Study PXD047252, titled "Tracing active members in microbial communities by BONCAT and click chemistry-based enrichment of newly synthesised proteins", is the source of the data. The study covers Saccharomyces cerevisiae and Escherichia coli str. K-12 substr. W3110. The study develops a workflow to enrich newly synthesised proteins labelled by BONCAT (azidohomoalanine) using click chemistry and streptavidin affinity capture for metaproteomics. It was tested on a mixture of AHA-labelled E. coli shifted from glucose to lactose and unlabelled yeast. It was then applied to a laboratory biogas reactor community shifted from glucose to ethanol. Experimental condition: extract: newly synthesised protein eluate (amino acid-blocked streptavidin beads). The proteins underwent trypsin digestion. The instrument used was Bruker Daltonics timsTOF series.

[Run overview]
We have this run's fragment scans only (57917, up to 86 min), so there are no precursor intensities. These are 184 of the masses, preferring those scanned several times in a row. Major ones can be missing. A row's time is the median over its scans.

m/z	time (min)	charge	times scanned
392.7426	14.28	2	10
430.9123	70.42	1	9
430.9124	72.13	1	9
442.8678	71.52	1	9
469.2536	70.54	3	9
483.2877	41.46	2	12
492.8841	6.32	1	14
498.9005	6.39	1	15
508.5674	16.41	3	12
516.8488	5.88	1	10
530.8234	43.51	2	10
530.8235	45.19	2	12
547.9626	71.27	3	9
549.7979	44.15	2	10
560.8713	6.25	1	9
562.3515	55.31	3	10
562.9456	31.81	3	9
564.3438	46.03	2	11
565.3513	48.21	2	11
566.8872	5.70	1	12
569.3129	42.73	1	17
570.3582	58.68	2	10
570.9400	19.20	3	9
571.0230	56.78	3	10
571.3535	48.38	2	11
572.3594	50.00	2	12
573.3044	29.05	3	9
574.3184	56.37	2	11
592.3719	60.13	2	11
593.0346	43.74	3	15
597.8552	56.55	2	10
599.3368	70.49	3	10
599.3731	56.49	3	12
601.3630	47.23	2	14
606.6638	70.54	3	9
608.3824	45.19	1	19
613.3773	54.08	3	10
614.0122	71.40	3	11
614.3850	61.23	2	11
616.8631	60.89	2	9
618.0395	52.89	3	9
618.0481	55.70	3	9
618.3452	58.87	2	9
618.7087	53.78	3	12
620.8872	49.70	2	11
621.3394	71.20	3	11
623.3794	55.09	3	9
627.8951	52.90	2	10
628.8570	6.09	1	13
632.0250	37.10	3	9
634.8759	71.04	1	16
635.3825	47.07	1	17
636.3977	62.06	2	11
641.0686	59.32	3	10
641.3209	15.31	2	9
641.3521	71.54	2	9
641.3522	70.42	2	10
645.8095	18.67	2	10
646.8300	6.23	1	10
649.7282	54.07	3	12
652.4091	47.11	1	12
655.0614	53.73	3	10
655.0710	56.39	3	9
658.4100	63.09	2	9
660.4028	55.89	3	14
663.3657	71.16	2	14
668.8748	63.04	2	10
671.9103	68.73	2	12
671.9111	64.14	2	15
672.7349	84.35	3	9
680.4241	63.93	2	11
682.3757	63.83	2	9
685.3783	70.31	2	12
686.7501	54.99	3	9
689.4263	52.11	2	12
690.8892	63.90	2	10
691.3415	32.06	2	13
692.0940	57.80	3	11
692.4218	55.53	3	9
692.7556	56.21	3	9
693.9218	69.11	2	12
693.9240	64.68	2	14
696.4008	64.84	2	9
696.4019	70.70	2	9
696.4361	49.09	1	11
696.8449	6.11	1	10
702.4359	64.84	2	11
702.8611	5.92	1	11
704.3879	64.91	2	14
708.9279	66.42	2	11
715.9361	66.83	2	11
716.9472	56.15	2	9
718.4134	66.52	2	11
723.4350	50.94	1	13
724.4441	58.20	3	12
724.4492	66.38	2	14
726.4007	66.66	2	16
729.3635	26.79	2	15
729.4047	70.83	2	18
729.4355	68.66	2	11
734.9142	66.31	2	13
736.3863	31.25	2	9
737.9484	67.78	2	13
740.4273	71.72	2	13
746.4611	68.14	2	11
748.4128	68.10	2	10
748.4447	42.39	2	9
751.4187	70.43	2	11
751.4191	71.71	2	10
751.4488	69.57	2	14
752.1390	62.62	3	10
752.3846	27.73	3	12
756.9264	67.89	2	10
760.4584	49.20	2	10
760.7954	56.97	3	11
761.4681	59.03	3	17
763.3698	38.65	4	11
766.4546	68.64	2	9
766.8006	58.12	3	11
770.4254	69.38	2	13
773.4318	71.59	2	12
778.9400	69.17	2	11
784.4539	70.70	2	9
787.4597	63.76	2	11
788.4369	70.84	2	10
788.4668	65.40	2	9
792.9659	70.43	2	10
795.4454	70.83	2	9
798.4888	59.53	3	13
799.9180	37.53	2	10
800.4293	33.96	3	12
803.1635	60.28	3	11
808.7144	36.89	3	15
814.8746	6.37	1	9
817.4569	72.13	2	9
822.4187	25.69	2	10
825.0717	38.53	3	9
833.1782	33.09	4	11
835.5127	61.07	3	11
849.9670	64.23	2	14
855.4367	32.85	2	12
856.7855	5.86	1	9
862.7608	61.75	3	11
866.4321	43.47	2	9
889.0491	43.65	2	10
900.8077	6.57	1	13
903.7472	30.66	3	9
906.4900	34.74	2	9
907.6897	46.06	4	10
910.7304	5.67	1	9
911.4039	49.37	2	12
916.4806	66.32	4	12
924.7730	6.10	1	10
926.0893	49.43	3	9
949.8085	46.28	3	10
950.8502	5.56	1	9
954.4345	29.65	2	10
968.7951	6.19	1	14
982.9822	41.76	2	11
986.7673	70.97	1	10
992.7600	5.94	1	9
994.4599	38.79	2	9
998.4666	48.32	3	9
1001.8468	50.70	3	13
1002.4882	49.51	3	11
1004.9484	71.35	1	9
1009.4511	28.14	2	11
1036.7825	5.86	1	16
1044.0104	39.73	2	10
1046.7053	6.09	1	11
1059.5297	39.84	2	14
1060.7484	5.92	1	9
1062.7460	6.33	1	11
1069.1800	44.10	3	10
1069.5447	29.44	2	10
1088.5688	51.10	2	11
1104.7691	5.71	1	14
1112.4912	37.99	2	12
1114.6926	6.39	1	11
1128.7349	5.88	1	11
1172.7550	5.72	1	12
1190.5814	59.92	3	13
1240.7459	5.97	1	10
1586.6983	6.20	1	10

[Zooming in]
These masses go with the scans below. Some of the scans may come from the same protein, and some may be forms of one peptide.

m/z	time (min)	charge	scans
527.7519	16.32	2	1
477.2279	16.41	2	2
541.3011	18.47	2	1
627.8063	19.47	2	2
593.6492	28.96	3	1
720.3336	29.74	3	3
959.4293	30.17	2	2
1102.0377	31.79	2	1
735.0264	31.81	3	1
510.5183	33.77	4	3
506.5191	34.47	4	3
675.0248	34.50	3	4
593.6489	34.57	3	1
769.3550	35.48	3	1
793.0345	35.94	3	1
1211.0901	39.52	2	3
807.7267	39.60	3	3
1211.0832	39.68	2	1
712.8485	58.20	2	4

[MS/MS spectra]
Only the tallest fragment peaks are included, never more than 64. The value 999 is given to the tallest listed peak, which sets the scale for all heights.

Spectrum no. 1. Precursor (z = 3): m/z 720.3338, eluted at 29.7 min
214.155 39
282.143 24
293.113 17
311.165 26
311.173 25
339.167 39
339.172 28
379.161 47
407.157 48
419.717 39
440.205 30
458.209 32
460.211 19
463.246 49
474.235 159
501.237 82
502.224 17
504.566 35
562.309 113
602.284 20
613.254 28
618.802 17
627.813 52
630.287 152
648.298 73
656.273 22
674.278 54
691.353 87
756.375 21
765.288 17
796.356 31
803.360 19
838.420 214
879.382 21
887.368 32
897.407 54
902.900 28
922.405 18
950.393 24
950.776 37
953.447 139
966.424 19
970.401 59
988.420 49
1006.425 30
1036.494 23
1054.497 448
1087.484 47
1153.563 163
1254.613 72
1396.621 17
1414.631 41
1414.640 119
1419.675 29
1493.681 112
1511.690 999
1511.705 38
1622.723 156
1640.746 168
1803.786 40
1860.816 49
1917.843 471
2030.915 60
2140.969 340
Interpreted peaks: 214.155 a2 | 282.143 b3-NH3 | 293.113 int. YE | 339.167 b4-NH3 | 407.157 int. GGYE | 419.717 y6^2+ | 458.209 int. PC(cam)TV | 463.246 y3 | 501.237 b5-H2O | 502.224 b5-NH3 | 562.309 y4 | 618.802 y10-H2O^2+ | 627.813 y10^2+ | 630.287 b6-H2O | 648.298 b6 | 674.278 int. PC(cam)TVTD | 691.353 y5 | 838.420 y6 | 887.368 b8-H2O | 922.405 y15-NH3^2+ | 953.447 y7 | 988.420 b9-H2O | 1006.425 b9 | 1036.494 y8-H2O | 1054.497 y8 | 1087.484 b10-H2O | 1153.563 y9 | 1254.613 y10 | 1396.621 y11-H2O | 1414.640 y11 | 1493.681 y12-H2O | 1511.705 y12 | 1622.723 y13-H2O | 1640.746 y13 | 1803.786 y14 | 1860.816 y15 | 1917.843 y16 | 2030.915 y17
Rank 1: QIGGYEPC(cam)TVTDFEVC(cam)KR
Confidence: firm
From: Alpha-galactosidase (melA, P06720)

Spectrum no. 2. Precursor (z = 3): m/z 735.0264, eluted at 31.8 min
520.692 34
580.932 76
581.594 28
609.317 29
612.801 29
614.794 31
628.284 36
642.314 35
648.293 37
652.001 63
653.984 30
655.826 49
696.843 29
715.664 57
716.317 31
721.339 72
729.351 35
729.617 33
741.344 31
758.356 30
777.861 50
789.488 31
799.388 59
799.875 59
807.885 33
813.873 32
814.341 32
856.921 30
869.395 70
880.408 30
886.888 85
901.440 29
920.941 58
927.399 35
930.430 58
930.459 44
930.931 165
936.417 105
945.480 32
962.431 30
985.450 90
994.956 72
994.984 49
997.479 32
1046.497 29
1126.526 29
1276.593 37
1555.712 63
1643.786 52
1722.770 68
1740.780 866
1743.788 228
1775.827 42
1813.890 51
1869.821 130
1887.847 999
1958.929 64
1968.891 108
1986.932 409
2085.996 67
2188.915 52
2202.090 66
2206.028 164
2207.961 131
Interpreted peaks: 655.826 b11^2+ | 729.351 precursor-NH3^3+ | 741.344 b6 | 777.861 b13^2+ | 869.395 b7 | 985.450 b17-NH3^2+ | 994.984 y17^2+ | 997.479 b8 | 1126.526 b9 | 1722.770 b15-H2O | 1740.780 b15 | 1869.821 b16-H2O | 1887.847 b16 | 1958.929 a17 | 1968.891 b17-H2O | 1986.932 b17 | 2085.996 b18
Rank 1: ITC(cam)HTQQKEALEDADFVVV
Confidence: firm
From: Alpha-galactosidase (melA, P06720)

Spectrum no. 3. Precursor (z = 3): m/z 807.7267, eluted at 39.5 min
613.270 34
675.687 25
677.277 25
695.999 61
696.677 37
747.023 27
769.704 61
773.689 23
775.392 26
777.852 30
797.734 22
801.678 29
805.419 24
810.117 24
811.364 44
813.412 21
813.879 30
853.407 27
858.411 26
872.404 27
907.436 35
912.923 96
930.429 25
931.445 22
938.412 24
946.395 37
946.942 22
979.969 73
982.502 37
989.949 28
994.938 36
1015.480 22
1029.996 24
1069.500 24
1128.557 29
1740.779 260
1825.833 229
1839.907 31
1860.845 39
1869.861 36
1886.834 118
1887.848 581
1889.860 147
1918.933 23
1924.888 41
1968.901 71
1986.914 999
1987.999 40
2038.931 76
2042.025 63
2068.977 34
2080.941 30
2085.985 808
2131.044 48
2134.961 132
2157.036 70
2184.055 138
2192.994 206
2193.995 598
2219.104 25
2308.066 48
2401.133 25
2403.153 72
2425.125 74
Interpreted peaks: -
Rank 1: unassigned

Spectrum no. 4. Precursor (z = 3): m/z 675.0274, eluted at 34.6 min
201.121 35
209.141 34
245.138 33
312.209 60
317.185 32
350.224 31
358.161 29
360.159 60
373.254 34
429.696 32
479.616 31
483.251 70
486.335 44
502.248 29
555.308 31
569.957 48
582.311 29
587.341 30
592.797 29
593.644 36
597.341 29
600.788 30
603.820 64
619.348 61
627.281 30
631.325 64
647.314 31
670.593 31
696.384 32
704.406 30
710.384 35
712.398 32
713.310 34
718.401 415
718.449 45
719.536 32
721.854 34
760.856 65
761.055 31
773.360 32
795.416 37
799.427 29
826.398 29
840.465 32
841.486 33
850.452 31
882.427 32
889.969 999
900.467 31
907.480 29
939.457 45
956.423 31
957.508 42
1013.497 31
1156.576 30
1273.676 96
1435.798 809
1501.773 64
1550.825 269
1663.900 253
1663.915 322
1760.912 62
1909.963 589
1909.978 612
Interpreted peaks: 312.209 y5^2+ | 360.159 b3 | 373.254 y3 | 486.335 y4 | 555.308 y14^3+ | 592.797 b10^2+ | 619.348 y10^2+ | 718.401 y12^2+ | 760.856 b13-NH3^2+ | 889.969 y15^2+ | 1435.798 y12 | 1550.825 y13 | 1663.915 y14 | 1760.912 y15-H2O | 1909.978 y16
Rank 1: LMDIDPTRLEESHIVVR
Confidence: firm
From: Alpha-galactosidase (melA, P06720)

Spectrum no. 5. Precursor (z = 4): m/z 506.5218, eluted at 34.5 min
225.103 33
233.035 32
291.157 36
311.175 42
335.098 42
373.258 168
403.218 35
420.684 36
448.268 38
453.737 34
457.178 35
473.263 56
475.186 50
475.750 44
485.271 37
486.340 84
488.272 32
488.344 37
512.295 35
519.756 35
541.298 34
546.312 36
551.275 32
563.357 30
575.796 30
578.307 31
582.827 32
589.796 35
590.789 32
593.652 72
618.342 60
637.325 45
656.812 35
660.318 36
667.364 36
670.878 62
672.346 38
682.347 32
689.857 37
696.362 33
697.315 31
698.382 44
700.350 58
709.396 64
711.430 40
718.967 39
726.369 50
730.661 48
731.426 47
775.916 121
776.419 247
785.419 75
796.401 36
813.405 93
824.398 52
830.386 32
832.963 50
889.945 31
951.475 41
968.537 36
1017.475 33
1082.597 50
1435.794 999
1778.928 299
The same neutral mass as scan 4, at another charge and at about the same time. The peaks in common include that scan's y3, y4 and y12.
Interpreted peaks: 373.258 y3 | 475.186 int. MDID | 475.750 y8-H2O^2+ | 486.340 y4 | 541.298 y9^2+ | 593.652 y15^3+ | 637.325 y16^3+ | 709.396 y12-H2O^2+ | 775.916 y13^2+ | 951.475 y8-NH3 | 1435.794 y12 | 1778.928 y15
Rank 1: LMDIDPTRLEESHIVVR
Confidence: good
From: Alpha-galactosidase (melA, P06720)

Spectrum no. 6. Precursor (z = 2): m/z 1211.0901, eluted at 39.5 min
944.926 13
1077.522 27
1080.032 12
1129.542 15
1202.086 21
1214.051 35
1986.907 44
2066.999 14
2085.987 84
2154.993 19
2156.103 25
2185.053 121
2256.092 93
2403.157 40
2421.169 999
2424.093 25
Interpreted peaks: 1202.086 precursor-H2O^2+ | 1986.907 b17 | 2085.987 b18 | 2185.053 b19 | 2256.092 b20 | 2421.169 precursor
Rank 1: ITC(cam)HTQQKEALEDADFVVVAF
Confidence: tentative
From: Alpha-galactosidase (melA, P06720), if the peptide is right

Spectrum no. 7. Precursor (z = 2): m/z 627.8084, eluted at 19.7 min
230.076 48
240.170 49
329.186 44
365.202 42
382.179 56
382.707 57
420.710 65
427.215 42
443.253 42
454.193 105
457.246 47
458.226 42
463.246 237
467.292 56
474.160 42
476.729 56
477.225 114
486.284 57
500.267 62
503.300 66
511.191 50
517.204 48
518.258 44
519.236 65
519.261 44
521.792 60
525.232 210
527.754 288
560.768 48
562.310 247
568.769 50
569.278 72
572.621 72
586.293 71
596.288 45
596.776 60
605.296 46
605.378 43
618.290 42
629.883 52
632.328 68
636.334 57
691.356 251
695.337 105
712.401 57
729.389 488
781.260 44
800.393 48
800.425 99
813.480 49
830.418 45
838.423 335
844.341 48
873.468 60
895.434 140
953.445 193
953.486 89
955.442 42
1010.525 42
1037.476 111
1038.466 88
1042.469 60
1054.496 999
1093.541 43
Against scan 1, the neutral mass is about 904.38 Da lighter. The peaks in common include that scan's y3, y4, y5, y6, y7 and y8.
Interpreted peaks: 463.246 y3 | 477.225 y7^2+ | 519.236 y8-NH3^2+ | 527.754 y8^2+ | 562.310 y4 | 568.769 y9-NH3^2+ | 691.356 y5 | 838.423 y6 | 953.445 y7 | 1037.476 y8-NH3 | 1054.496 y8
Rank 1: TVTDFEVC(cam)KR
Confidence: firm
From: Alpha-galactosidase (melA, P06720)

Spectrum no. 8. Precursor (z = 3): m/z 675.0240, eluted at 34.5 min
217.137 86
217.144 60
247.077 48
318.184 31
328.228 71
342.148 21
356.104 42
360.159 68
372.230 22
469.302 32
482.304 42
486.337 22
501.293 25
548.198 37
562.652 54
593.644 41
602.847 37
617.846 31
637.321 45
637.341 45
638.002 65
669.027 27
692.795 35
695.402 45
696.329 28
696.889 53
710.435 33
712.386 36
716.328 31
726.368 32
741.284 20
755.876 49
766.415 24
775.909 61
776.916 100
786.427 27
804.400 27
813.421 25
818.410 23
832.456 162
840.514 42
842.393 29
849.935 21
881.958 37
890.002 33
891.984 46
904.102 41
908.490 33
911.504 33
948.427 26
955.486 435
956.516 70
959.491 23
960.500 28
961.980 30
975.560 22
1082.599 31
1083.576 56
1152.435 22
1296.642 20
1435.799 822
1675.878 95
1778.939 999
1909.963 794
The same neutral mass as scan 5, at another charge and at about the same time. Recurring here: that scan's y4, y12, y13^2+, y15 and y15^3+.
Interpreted peaks: 217.137 a2 | 342.148 b3-H2O | 360.159 b3 | 486.337 y4 | 593.644 y15^3+ | 669.027 precursor-H2O^3+ | 710.435 y6 | 775.909 y13^2+ | 832.456 y14^2+ | 955.486 y16^2+ | 1435.799 y12 | 1778.939 y15 | 1909.963 y16
Rank 1: LMDIDPTRLEESHIVVR
Confidence: good
From: Alpha-galactosidase (melA, P06720)

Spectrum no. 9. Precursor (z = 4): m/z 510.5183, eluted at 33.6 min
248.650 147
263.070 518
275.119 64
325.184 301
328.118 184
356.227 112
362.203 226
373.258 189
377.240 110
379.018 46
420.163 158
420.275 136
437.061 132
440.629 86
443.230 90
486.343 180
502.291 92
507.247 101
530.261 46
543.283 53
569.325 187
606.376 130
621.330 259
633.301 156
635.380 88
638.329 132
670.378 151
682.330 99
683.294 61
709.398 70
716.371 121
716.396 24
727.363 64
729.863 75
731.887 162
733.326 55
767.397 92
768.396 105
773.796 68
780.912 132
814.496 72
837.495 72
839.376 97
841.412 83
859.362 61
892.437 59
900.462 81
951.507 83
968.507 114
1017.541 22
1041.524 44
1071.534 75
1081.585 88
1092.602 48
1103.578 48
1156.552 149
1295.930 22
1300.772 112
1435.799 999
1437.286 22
Interpreted peaks: 356.227 y3-NH3 | 373.258 y3 | 486.343 y4 | 606.376 y5-NH3 | 683.294 b6-H2O | 709.398 y12-H2O^2+ | 767.397 y13-NH3^2+ | 951.507 y8-NH3 | 968.507 y8 | 1071.534 b9 | 1081.585 y9 | 1435.799 y12
Rank 1: LM(ox)DIDPTRLEESHIVVR
Confidence: tentative
From: Alpha-galactosidase (melA, P06720), if the peptide is right

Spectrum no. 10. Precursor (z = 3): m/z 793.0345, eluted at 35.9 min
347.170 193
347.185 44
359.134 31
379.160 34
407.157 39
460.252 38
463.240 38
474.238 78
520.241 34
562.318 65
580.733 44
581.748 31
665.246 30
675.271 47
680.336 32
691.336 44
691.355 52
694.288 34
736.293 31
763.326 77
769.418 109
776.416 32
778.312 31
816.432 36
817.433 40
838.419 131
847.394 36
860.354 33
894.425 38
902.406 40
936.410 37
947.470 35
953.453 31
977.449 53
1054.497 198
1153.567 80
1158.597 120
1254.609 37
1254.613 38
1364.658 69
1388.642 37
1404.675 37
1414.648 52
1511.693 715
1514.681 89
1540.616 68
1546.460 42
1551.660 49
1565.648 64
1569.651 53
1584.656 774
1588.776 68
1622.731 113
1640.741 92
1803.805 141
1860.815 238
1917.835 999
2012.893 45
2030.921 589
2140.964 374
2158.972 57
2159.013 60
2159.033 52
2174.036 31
Against scan 1, this peptide measures about 218.10 Da heavier. Shared peaks include scan 1's y10, y11, y12, y13, y14, y15, y16 and y17.
Interpreted peaks: 347.170 b3 | 407.157 int. GGYE | 460.252 b4 | 463.240 y3 | 562.318 y4 | 691.355 y5 | 838.419 y6 | 902.406 y14^2+ | 936.410 y7-NH3 | 953.453 y7 | 1054.497 y8 | 1153.567 y9 | 1254.613 y10 | 1414.648 y11 | 1511.693 y12 | 1622.731 y13-H2O | 1640.741 y13 | 1803.805 y14 | 1860.815 y15 | 1917.835 y16 | 2012.893 y17-H2O | 2030.921 y17 | 2140.964 y18-H2O | 2158.972 y18
Rank 1: AFQIGGYEPC(cam)TVTDFEVC(cam)KR
Confidence: firm
From: Alpha-galactosidase (melA, P06720)

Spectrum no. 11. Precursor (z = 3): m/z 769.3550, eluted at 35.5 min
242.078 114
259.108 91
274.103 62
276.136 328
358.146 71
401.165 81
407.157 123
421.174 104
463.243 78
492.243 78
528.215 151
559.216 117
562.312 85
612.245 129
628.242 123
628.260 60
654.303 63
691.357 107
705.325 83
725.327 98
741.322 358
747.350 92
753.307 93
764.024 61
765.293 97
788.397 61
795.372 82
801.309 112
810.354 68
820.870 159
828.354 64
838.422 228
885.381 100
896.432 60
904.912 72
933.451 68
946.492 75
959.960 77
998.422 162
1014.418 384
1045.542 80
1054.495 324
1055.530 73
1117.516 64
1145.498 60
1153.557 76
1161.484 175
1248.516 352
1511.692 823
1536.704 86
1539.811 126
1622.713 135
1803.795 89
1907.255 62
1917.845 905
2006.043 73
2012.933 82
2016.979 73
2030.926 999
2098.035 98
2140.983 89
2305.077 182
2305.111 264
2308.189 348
Compared with scan 10, this peptide measures about 71.04 Da lighter. Shared peaks include that scan's y5, y6, y8, y9, y12, y14, y16 and y17. Shifted by that mass: scan 10's b3 to 276.136 (b2 here).
Interpreted peaks: 259.108 b2-NH3 | 276.136 b2 | 407.157 int. GGYE | 463.243 y3 | 562.312 y4 | 691.357 y5 | 747.350 y12-H2O^2+ | 795.372 b7 | 820.870 y13^2+ | 838.422 y6 | 1054.495 y8 | 1153.557 y9 | 1511.692 y12 | 1622.713 y13-H2O | 1803.795 y14 | 1917.845 y16 | 2012.933 y17-H2O | 2030.926 y17 | 2140.983 y18-H2O
Rank 1: FQIGGYEPC(cam)TVTDFEVC(cam)KR
Confidence: firm
From: Alpha-galactosidase (melA, P06720)

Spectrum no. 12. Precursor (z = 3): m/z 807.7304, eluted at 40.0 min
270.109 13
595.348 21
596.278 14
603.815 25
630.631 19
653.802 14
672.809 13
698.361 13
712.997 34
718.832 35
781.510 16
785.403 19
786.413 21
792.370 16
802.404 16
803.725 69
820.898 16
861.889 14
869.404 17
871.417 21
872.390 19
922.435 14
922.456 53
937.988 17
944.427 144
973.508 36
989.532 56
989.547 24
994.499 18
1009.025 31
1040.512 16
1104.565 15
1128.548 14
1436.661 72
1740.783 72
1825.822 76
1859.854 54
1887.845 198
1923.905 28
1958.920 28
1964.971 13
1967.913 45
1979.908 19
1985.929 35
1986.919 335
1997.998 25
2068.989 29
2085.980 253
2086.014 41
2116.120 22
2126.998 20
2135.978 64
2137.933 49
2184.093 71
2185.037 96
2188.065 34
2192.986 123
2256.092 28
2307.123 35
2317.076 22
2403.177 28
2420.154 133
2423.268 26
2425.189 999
Interpreted peaks: 861.889 b15-H2O^2+ | 944.427 b16^2+ | 1128.548 b20^2+ | 1740.783 b15 | 1859.854 a16 | 1887.845 b16 | 1958.920 a17 | 1986.919 b17 | 2085.980 b18 | 2185.037 b19 | 2256.092 b20
Rank 1: ITC(cam)HTQQKEALEDADFVVVAF
Confidence: tentative
From: Alpha-galactosidase (melA, P06720), if the peptide is right

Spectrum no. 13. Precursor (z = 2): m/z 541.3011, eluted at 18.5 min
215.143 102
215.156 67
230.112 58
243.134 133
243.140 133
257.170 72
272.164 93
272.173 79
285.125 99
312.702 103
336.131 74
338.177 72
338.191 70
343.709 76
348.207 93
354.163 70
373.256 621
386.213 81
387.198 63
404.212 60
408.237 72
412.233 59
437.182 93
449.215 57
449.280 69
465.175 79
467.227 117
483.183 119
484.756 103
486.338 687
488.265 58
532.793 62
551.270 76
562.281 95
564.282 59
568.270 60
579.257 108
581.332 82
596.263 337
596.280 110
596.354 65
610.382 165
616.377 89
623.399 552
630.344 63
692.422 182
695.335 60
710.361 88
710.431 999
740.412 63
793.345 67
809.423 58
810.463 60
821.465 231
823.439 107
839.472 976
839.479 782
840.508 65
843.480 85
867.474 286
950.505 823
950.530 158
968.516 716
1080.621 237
Relative to scan 8, the neutral mass is about 941.46 Da lighter. Recurring here: scan 8's y4 and y6. Shifted by that mass: that scan's y16 to 968.516 (y8 here).
Interpreted peaks: 243.134 b2 | 354.163 b3-H2O | 373.256 y3 | 467.227 int. ESHI | 483.183 int. EESH | 486.338 y4 | 532.793 precursor-NH3^2+ | 568.270 a5 | 596.263 b5 | 623.399 y5 | 692.422 y6-H2O | 710.431 y6 | 821.465 y7-H2O | 839.472 y7 | 950.505 y8-H2O | 968.516 y8
Rank 1: LEESHIVVR
Confidence: firm
From: Alpha-galactosidase (melA, P06720)

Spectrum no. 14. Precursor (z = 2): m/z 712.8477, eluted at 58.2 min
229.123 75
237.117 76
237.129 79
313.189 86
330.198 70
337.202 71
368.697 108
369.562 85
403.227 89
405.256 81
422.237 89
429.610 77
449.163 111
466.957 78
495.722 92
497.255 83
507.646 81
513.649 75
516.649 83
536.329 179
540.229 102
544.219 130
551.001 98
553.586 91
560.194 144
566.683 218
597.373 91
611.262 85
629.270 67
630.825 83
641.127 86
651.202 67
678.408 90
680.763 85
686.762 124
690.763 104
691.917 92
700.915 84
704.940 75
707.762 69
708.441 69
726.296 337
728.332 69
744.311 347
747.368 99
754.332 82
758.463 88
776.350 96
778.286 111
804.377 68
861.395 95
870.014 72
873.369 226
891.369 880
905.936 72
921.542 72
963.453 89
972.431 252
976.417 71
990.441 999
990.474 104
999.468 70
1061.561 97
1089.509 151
Interpreted peaks: 449.163 int. DADF | 540.229 b5-H2O | 611.262 b6-H2O | 629.270 b6 | 726.296 b7-H2O | 744.311 b7 | 873.369 b8-H2O | 891.369 b8 | 972.431 b9-H2O | 990.441 b9 | 1089.509 b10
Rank 1: EALEDADFVVVAF
Confidence: good
From: Alpha-galactosidase (melA, P06720)

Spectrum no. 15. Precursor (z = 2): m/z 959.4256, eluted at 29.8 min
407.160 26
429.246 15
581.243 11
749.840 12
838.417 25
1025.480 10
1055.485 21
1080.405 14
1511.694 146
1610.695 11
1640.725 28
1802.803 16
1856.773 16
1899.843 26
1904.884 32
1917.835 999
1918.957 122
Against scan 1, this peptide measures about 241.14 Da lighter. Shared peaks include scan 1's y6, y12 and y13. Moved by the same mass: that scan's b6 to 407.160 (b4 here).
Interpreted peaks: 407.160 b4 | 838.417 y6 | 1511.694 y12 | 1640.725 y13 | 1917.835 precursor
Rank 1: GGYEPC(cam)TVTDFEVC(cam)KR
Confidence: tentative
From: Alpha-galactosidase (melA, P06720), if the peptide is right

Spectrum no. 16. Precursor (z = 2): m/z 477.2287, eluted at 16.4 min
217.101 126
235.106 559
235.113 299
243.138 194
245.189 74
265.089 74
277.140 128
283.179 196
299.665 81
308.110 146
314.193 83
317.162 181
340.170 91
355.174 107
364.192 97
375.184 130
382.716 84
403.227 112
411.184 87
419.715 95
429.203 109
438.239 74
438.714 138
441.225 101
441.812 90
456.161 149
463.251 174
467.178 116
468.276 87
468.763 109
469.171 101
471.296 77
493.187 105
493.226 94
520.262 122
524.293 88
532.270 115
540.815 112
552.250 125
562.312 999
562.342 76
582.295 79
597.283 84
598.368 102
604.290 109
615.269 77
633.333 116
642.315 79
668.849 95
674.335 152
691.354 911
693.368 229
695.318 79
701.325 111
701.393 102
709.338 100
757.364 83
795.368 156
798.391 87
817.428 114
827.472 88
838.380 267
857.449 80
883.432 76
Compared with scan 7, the neutral mass is about 301.16 Da lighter. Shared peaks include scan 7's y3, y4 and y5.
Interpreted peaks: 235.106 a2 | 419.715 y6^2+ | 463.251 y3 | 562.312 y4 | 674.335 y5-NH3 | 691.354 y5
Rank 1: DFEVC(cam)KR
Confidence: good
From: Alpha-galactosidase (melA, P06720)

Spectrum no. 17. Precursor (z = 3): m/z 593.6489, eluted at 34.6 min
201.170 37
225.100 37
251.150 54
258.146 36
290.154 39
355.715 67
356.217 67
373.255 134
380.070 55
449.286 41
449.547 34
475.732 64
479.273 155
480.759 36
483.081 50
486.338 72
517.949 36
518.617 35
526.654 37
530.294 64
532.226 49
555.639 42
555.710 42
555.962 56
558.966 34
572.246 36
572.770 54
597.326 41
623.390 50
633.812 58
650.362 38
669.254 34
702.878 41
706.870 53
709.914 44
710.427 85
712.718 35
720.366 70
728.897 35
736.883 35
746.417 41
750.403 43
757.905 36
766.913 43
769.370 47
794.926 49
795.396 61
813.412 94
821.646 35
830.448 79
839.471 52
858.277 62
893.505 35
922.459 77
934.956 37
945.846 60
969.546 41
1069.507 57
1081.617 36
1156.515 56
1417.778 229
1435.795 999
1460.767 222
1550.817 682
Compared with scan 8, this peptide measures about 244.13 Da lighter. The peaks in common include scan 8's y4, y6 and y12.
Interpreted peaks: 251.150 int. HI | 355.715 y6^2+ | 373.255 y3 | 449.286 int. HIVV | 479.273 y12^3+ | 486.338 y4 | 623.390 y5 | 710.427 y6 | 766.913 y13-H2O^2+ | 839.471 y7 | 922.459 b8-H2O | 1069.507 b9 | 1081.617 y9 | 1417.778 y12-H2O | 1435.795 y12 | 1550.817 y13
Rank 1: DIDPTRLEESHIVVR
Confidence: firm
From: Alpha-galactosidase (melA, P06720)

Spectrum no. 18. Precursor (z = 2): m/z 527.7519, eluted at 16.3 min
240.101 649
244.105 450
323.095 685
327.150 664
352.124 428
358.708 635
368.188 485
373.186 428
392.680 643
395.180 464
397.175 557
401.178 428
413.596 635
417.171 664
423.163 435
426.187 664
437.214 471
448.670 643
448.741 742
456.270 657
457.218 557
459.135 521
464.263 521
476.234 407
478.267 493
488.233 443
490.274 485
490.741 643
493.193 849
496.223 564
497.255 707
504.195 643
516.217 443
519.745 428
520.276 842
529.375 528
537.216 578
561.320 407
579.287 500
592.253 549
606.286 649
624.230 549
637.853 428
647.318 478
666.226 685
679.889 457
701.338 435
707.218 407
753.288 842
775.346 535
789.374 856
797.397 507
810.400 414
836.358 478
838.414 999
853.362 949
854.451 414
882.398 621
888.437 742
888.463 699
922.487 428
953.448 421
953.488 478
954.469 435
Interpreted peaks: 493.193 b4 | 592.253 b5 | 838.414 y6 | 953.448 y7
Rank 1: TDFEVC(cam)KR
Confidence: tentative
From: Alpha-galactosidase (melA, P06720), if the peptide is right

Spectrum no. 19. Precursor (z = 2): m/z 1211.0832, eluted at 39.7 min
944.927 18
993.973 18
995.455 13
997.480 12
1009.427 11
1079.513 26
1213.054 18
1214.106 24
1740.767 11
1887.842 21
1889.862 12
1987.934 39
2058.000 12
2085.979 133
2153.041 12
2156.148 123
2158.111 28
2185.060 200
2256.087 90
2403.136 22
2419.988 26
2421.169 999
Compared with scan 2, this peptide measures about 218.09 Da heavier. Shared peaks include that scan's b8, b15, b16 and b18.
Interpreted peaks: 993.973 b17^2+ | 997.480 b8 | 1740.767 b15 | 1887.842 b16 | 2085.979 b18 | 2185.060 b19 | 2256.087 b20 | 2421.169 precursor
Rank 1: ITC(cam)HTQQKEALEDADFVVVAF
Confidence: good
From: Alpha-galactosidase (melA, P06720)

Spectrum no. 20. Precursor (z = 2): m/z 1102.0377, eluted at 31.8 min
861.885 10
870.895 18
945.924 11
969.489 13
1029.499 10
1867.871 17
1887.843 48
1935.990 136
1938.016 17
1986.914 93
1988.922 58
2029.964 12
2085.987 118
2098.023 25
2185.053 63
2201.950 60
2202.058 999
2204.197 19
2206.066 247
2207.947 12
Same neutral mass as scan 2, at another charge and at about the same time. Recurring here: scan 2's b16, b17 and b18.
Interpreted peaks: 861.885 b15-H2O^2+ | 870.895 b15^2+ | 1887.843 b16 | 1986.914 b17 | 1988.922 y17 | 2085.987 b18
Rank 1: ITC(cam)HTQQKEALEDADFVVV
Confidence: good
From: Alpha-galactosidase (melA, P06720)

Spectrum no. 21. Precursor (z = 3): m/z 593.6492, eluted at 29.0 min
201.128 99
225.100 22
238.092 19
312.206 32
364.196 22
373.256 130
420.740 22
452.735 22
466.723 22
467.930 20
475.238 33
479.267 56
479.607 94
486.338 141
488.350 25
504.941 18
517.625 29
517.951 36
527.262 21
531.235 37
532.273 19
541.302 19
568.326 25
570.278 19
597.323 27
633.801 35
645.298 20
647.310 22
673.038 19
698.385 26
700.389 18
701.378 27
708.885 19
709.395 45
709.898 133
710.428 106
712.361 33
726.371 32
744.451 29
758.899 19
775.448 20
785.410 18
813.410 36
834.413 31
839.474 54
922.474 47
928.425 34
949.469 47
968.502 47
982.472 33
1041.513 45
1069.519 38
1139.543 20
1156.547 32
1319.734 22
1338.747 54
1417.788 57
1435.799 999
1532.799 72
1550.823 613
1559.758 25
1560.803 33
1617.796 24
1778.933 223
Same precursor as scan 17, but 6 min earlier. The peaks in common include scan 17's b9, y3, y4, y6, y7, y12 and y13.
Interpreted peaks: 225.100 int. SH | 312.206 y5^2+ | 373.256 y3 | 486.338 y4 | 541.302 y9^2+ | 647.310 b11^2+ | 709.395 y12-H2O^2+ | 709.898 y12-NH3^2+ | 710.428 y6 | 839.474 y7 | 922.474 b8-H2O | 968.502 y8 | 1041.513 a9 | 1069.519 b9 | 1156.547 b10 | 1338.747 y11 | 1417.788 y12-H2O | 1435.799 y12 | 1532.799 y13-H2O | 1550.823 y13 | 1778.933 precursor
Rank 1: DIDPTRLEESHIVVR
Confidence: firm
From: Alpha-galactosidase (melA, P06720)

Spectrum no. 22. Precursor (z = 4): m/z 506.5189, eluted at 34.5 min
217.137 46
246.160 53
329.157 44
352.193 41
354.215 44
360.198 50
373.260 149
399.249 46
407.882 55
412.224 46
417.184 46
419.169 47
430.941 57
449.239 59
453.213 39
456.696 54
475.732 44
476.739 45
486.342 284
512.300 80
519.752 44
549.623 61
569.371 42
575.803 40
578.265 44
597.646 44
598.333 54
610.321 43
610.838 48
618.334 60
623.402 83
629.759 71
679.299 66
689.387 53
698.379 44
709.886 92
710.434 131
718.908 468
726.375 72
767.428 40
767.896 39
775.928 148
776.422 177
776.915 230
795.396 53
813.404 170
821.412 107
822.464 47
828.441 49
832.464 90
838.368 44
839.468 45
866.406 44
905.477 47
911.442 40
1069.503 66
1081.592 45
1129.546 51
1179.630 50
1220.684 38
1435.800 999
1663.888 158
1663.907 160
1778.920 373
The same neutral mass as scan 8, in a different charge state and at about the same time. Recurring here: that scan's y4, y6, y12, y14^2+ and y15.
Interpreted peaks: 217.137 a2 | 373.260 y3 | 486.342 y4 | 610.838 y10-NH3^2+ | 623.402 y5 | 709.886 y12-NH3^2+ | 710.434 y6 | 775.928 y13^2+ | 832.464 y14^2+ | 839.468 y7 | 1081.592 y9 | 1220.684 y10-NH3 | 1435.800 y12 | 1663.907 y14 | 1778.920 y15
Rank 1: LMDIDPTRLEESHIVVR
Confidence: firm
From: Alpha-galactosidase (melA, P06720)

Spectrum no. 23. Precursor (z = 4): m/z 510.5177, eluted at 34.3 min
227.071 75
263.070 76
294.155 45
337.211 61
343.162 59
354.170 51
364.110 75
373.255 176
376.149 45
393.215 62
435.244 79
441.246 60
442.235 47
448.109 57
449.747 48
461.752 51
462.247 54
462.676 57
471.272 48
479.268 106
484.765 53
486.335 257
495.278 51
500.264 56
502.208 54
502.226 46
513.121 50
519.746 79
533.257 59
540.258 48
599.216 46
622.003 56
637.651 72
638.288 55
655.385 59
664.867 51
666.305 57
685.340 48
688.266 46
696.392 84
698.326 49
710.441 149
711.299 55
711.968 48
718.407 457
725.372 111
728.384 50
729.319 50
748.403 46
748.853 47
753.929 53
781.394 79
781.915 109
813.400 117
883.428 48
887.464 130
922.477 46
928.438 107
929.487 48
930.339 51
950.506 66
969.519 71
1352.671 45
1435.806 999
Against scan 4, this peptide measures about 15.98 Da heavier. Recurring here: that scan's y3, y4, y12 and y12^2+. Shifted by that mass: scan 4's b3 to 376.149.
Interpreted peaks: 263.070 int. M(ox)D | 373.255 y3 | 376.149 b3 | 479.268 y12^3+ | 484.765 y8^2+ | 486.335 y4 | 710.441 y6 | 718.407 y12^2+ | 883.428 b15^2+ | 950.506 y8-H2O | 1352.671 b12-CH4SO | 1435.806 y12
Rank 1: LM(ox)DIDPTRLEESHIVVR
Confidence: good
From: Alpha-galactosidase (melA, P06720)

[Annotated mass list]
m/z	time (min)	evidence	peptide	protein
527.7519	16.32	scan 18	TDFEVC(cam)KR (uncertain)	melA, if the peptide is right
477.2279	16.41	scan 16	DFEVC(cam)KR	melA
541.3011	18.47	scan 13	LEESHIVVR	melA
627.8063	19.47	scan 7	TVTDFEVC(cam)KR	melA
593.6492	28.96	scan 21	DIDPTRLEESHIVVR	melA
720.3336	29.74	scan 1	QIGGYEPC(cam)TVTDFEVC(cam)KR	melA
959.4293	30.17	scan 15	GGYEPC(cam)TVTDFEVC(cam)KR (uncertain)	melA, if the peptide is right
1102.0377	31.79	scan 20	ITC(cam)HTQQKEALEDADFVVV	melA
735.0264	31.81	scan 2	ITC(cam)HTQQKEALEDADFVVV	melA
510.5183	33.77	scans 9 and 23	LM(ox)DIDPTRLEESHIVVR	melA
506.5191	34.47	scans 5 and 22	LMDIDPTRLEESHIVVR	melA
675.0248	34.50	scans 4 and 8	LMDIDPTRLEESHIVVR	melA
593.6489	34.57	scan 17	DIDPTRLEESHIVVR	melA
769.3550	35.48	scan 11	FQIGGYEPC(cam)TVTDFEVC(cam)KR	melA
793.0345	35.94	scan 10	AFQIGGYEPC(cam)TVTDFEVC(cam)KR	melA
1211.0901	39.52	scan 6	ITC(cam)HTQQKEALEDADFVVVAF (uncertain)	melA, if the peptide is right
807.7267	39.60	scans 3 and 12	ITC(cam)HTQQKEALEDADFVVVAF (only a guess)	melA, if the peptide is right
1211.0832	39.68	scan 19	ITC(cam)HTQQKEALEDADFVVVAF	melA
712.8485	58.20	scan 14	EALEDADFVVVAF	melA

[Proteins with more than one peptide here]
- Scans 1, 2, 4, 5, 7, 8, 10, 11, 13, 14, 16, 17, 19, 20, 21, 22 and 23: 11 peptides of Alpha-galactosidase (melA, P06720). These scans cover residues 38-54 and 66-104 of its 451 residues. Scans 6, 9, 12, 15 and 18 may belong here too.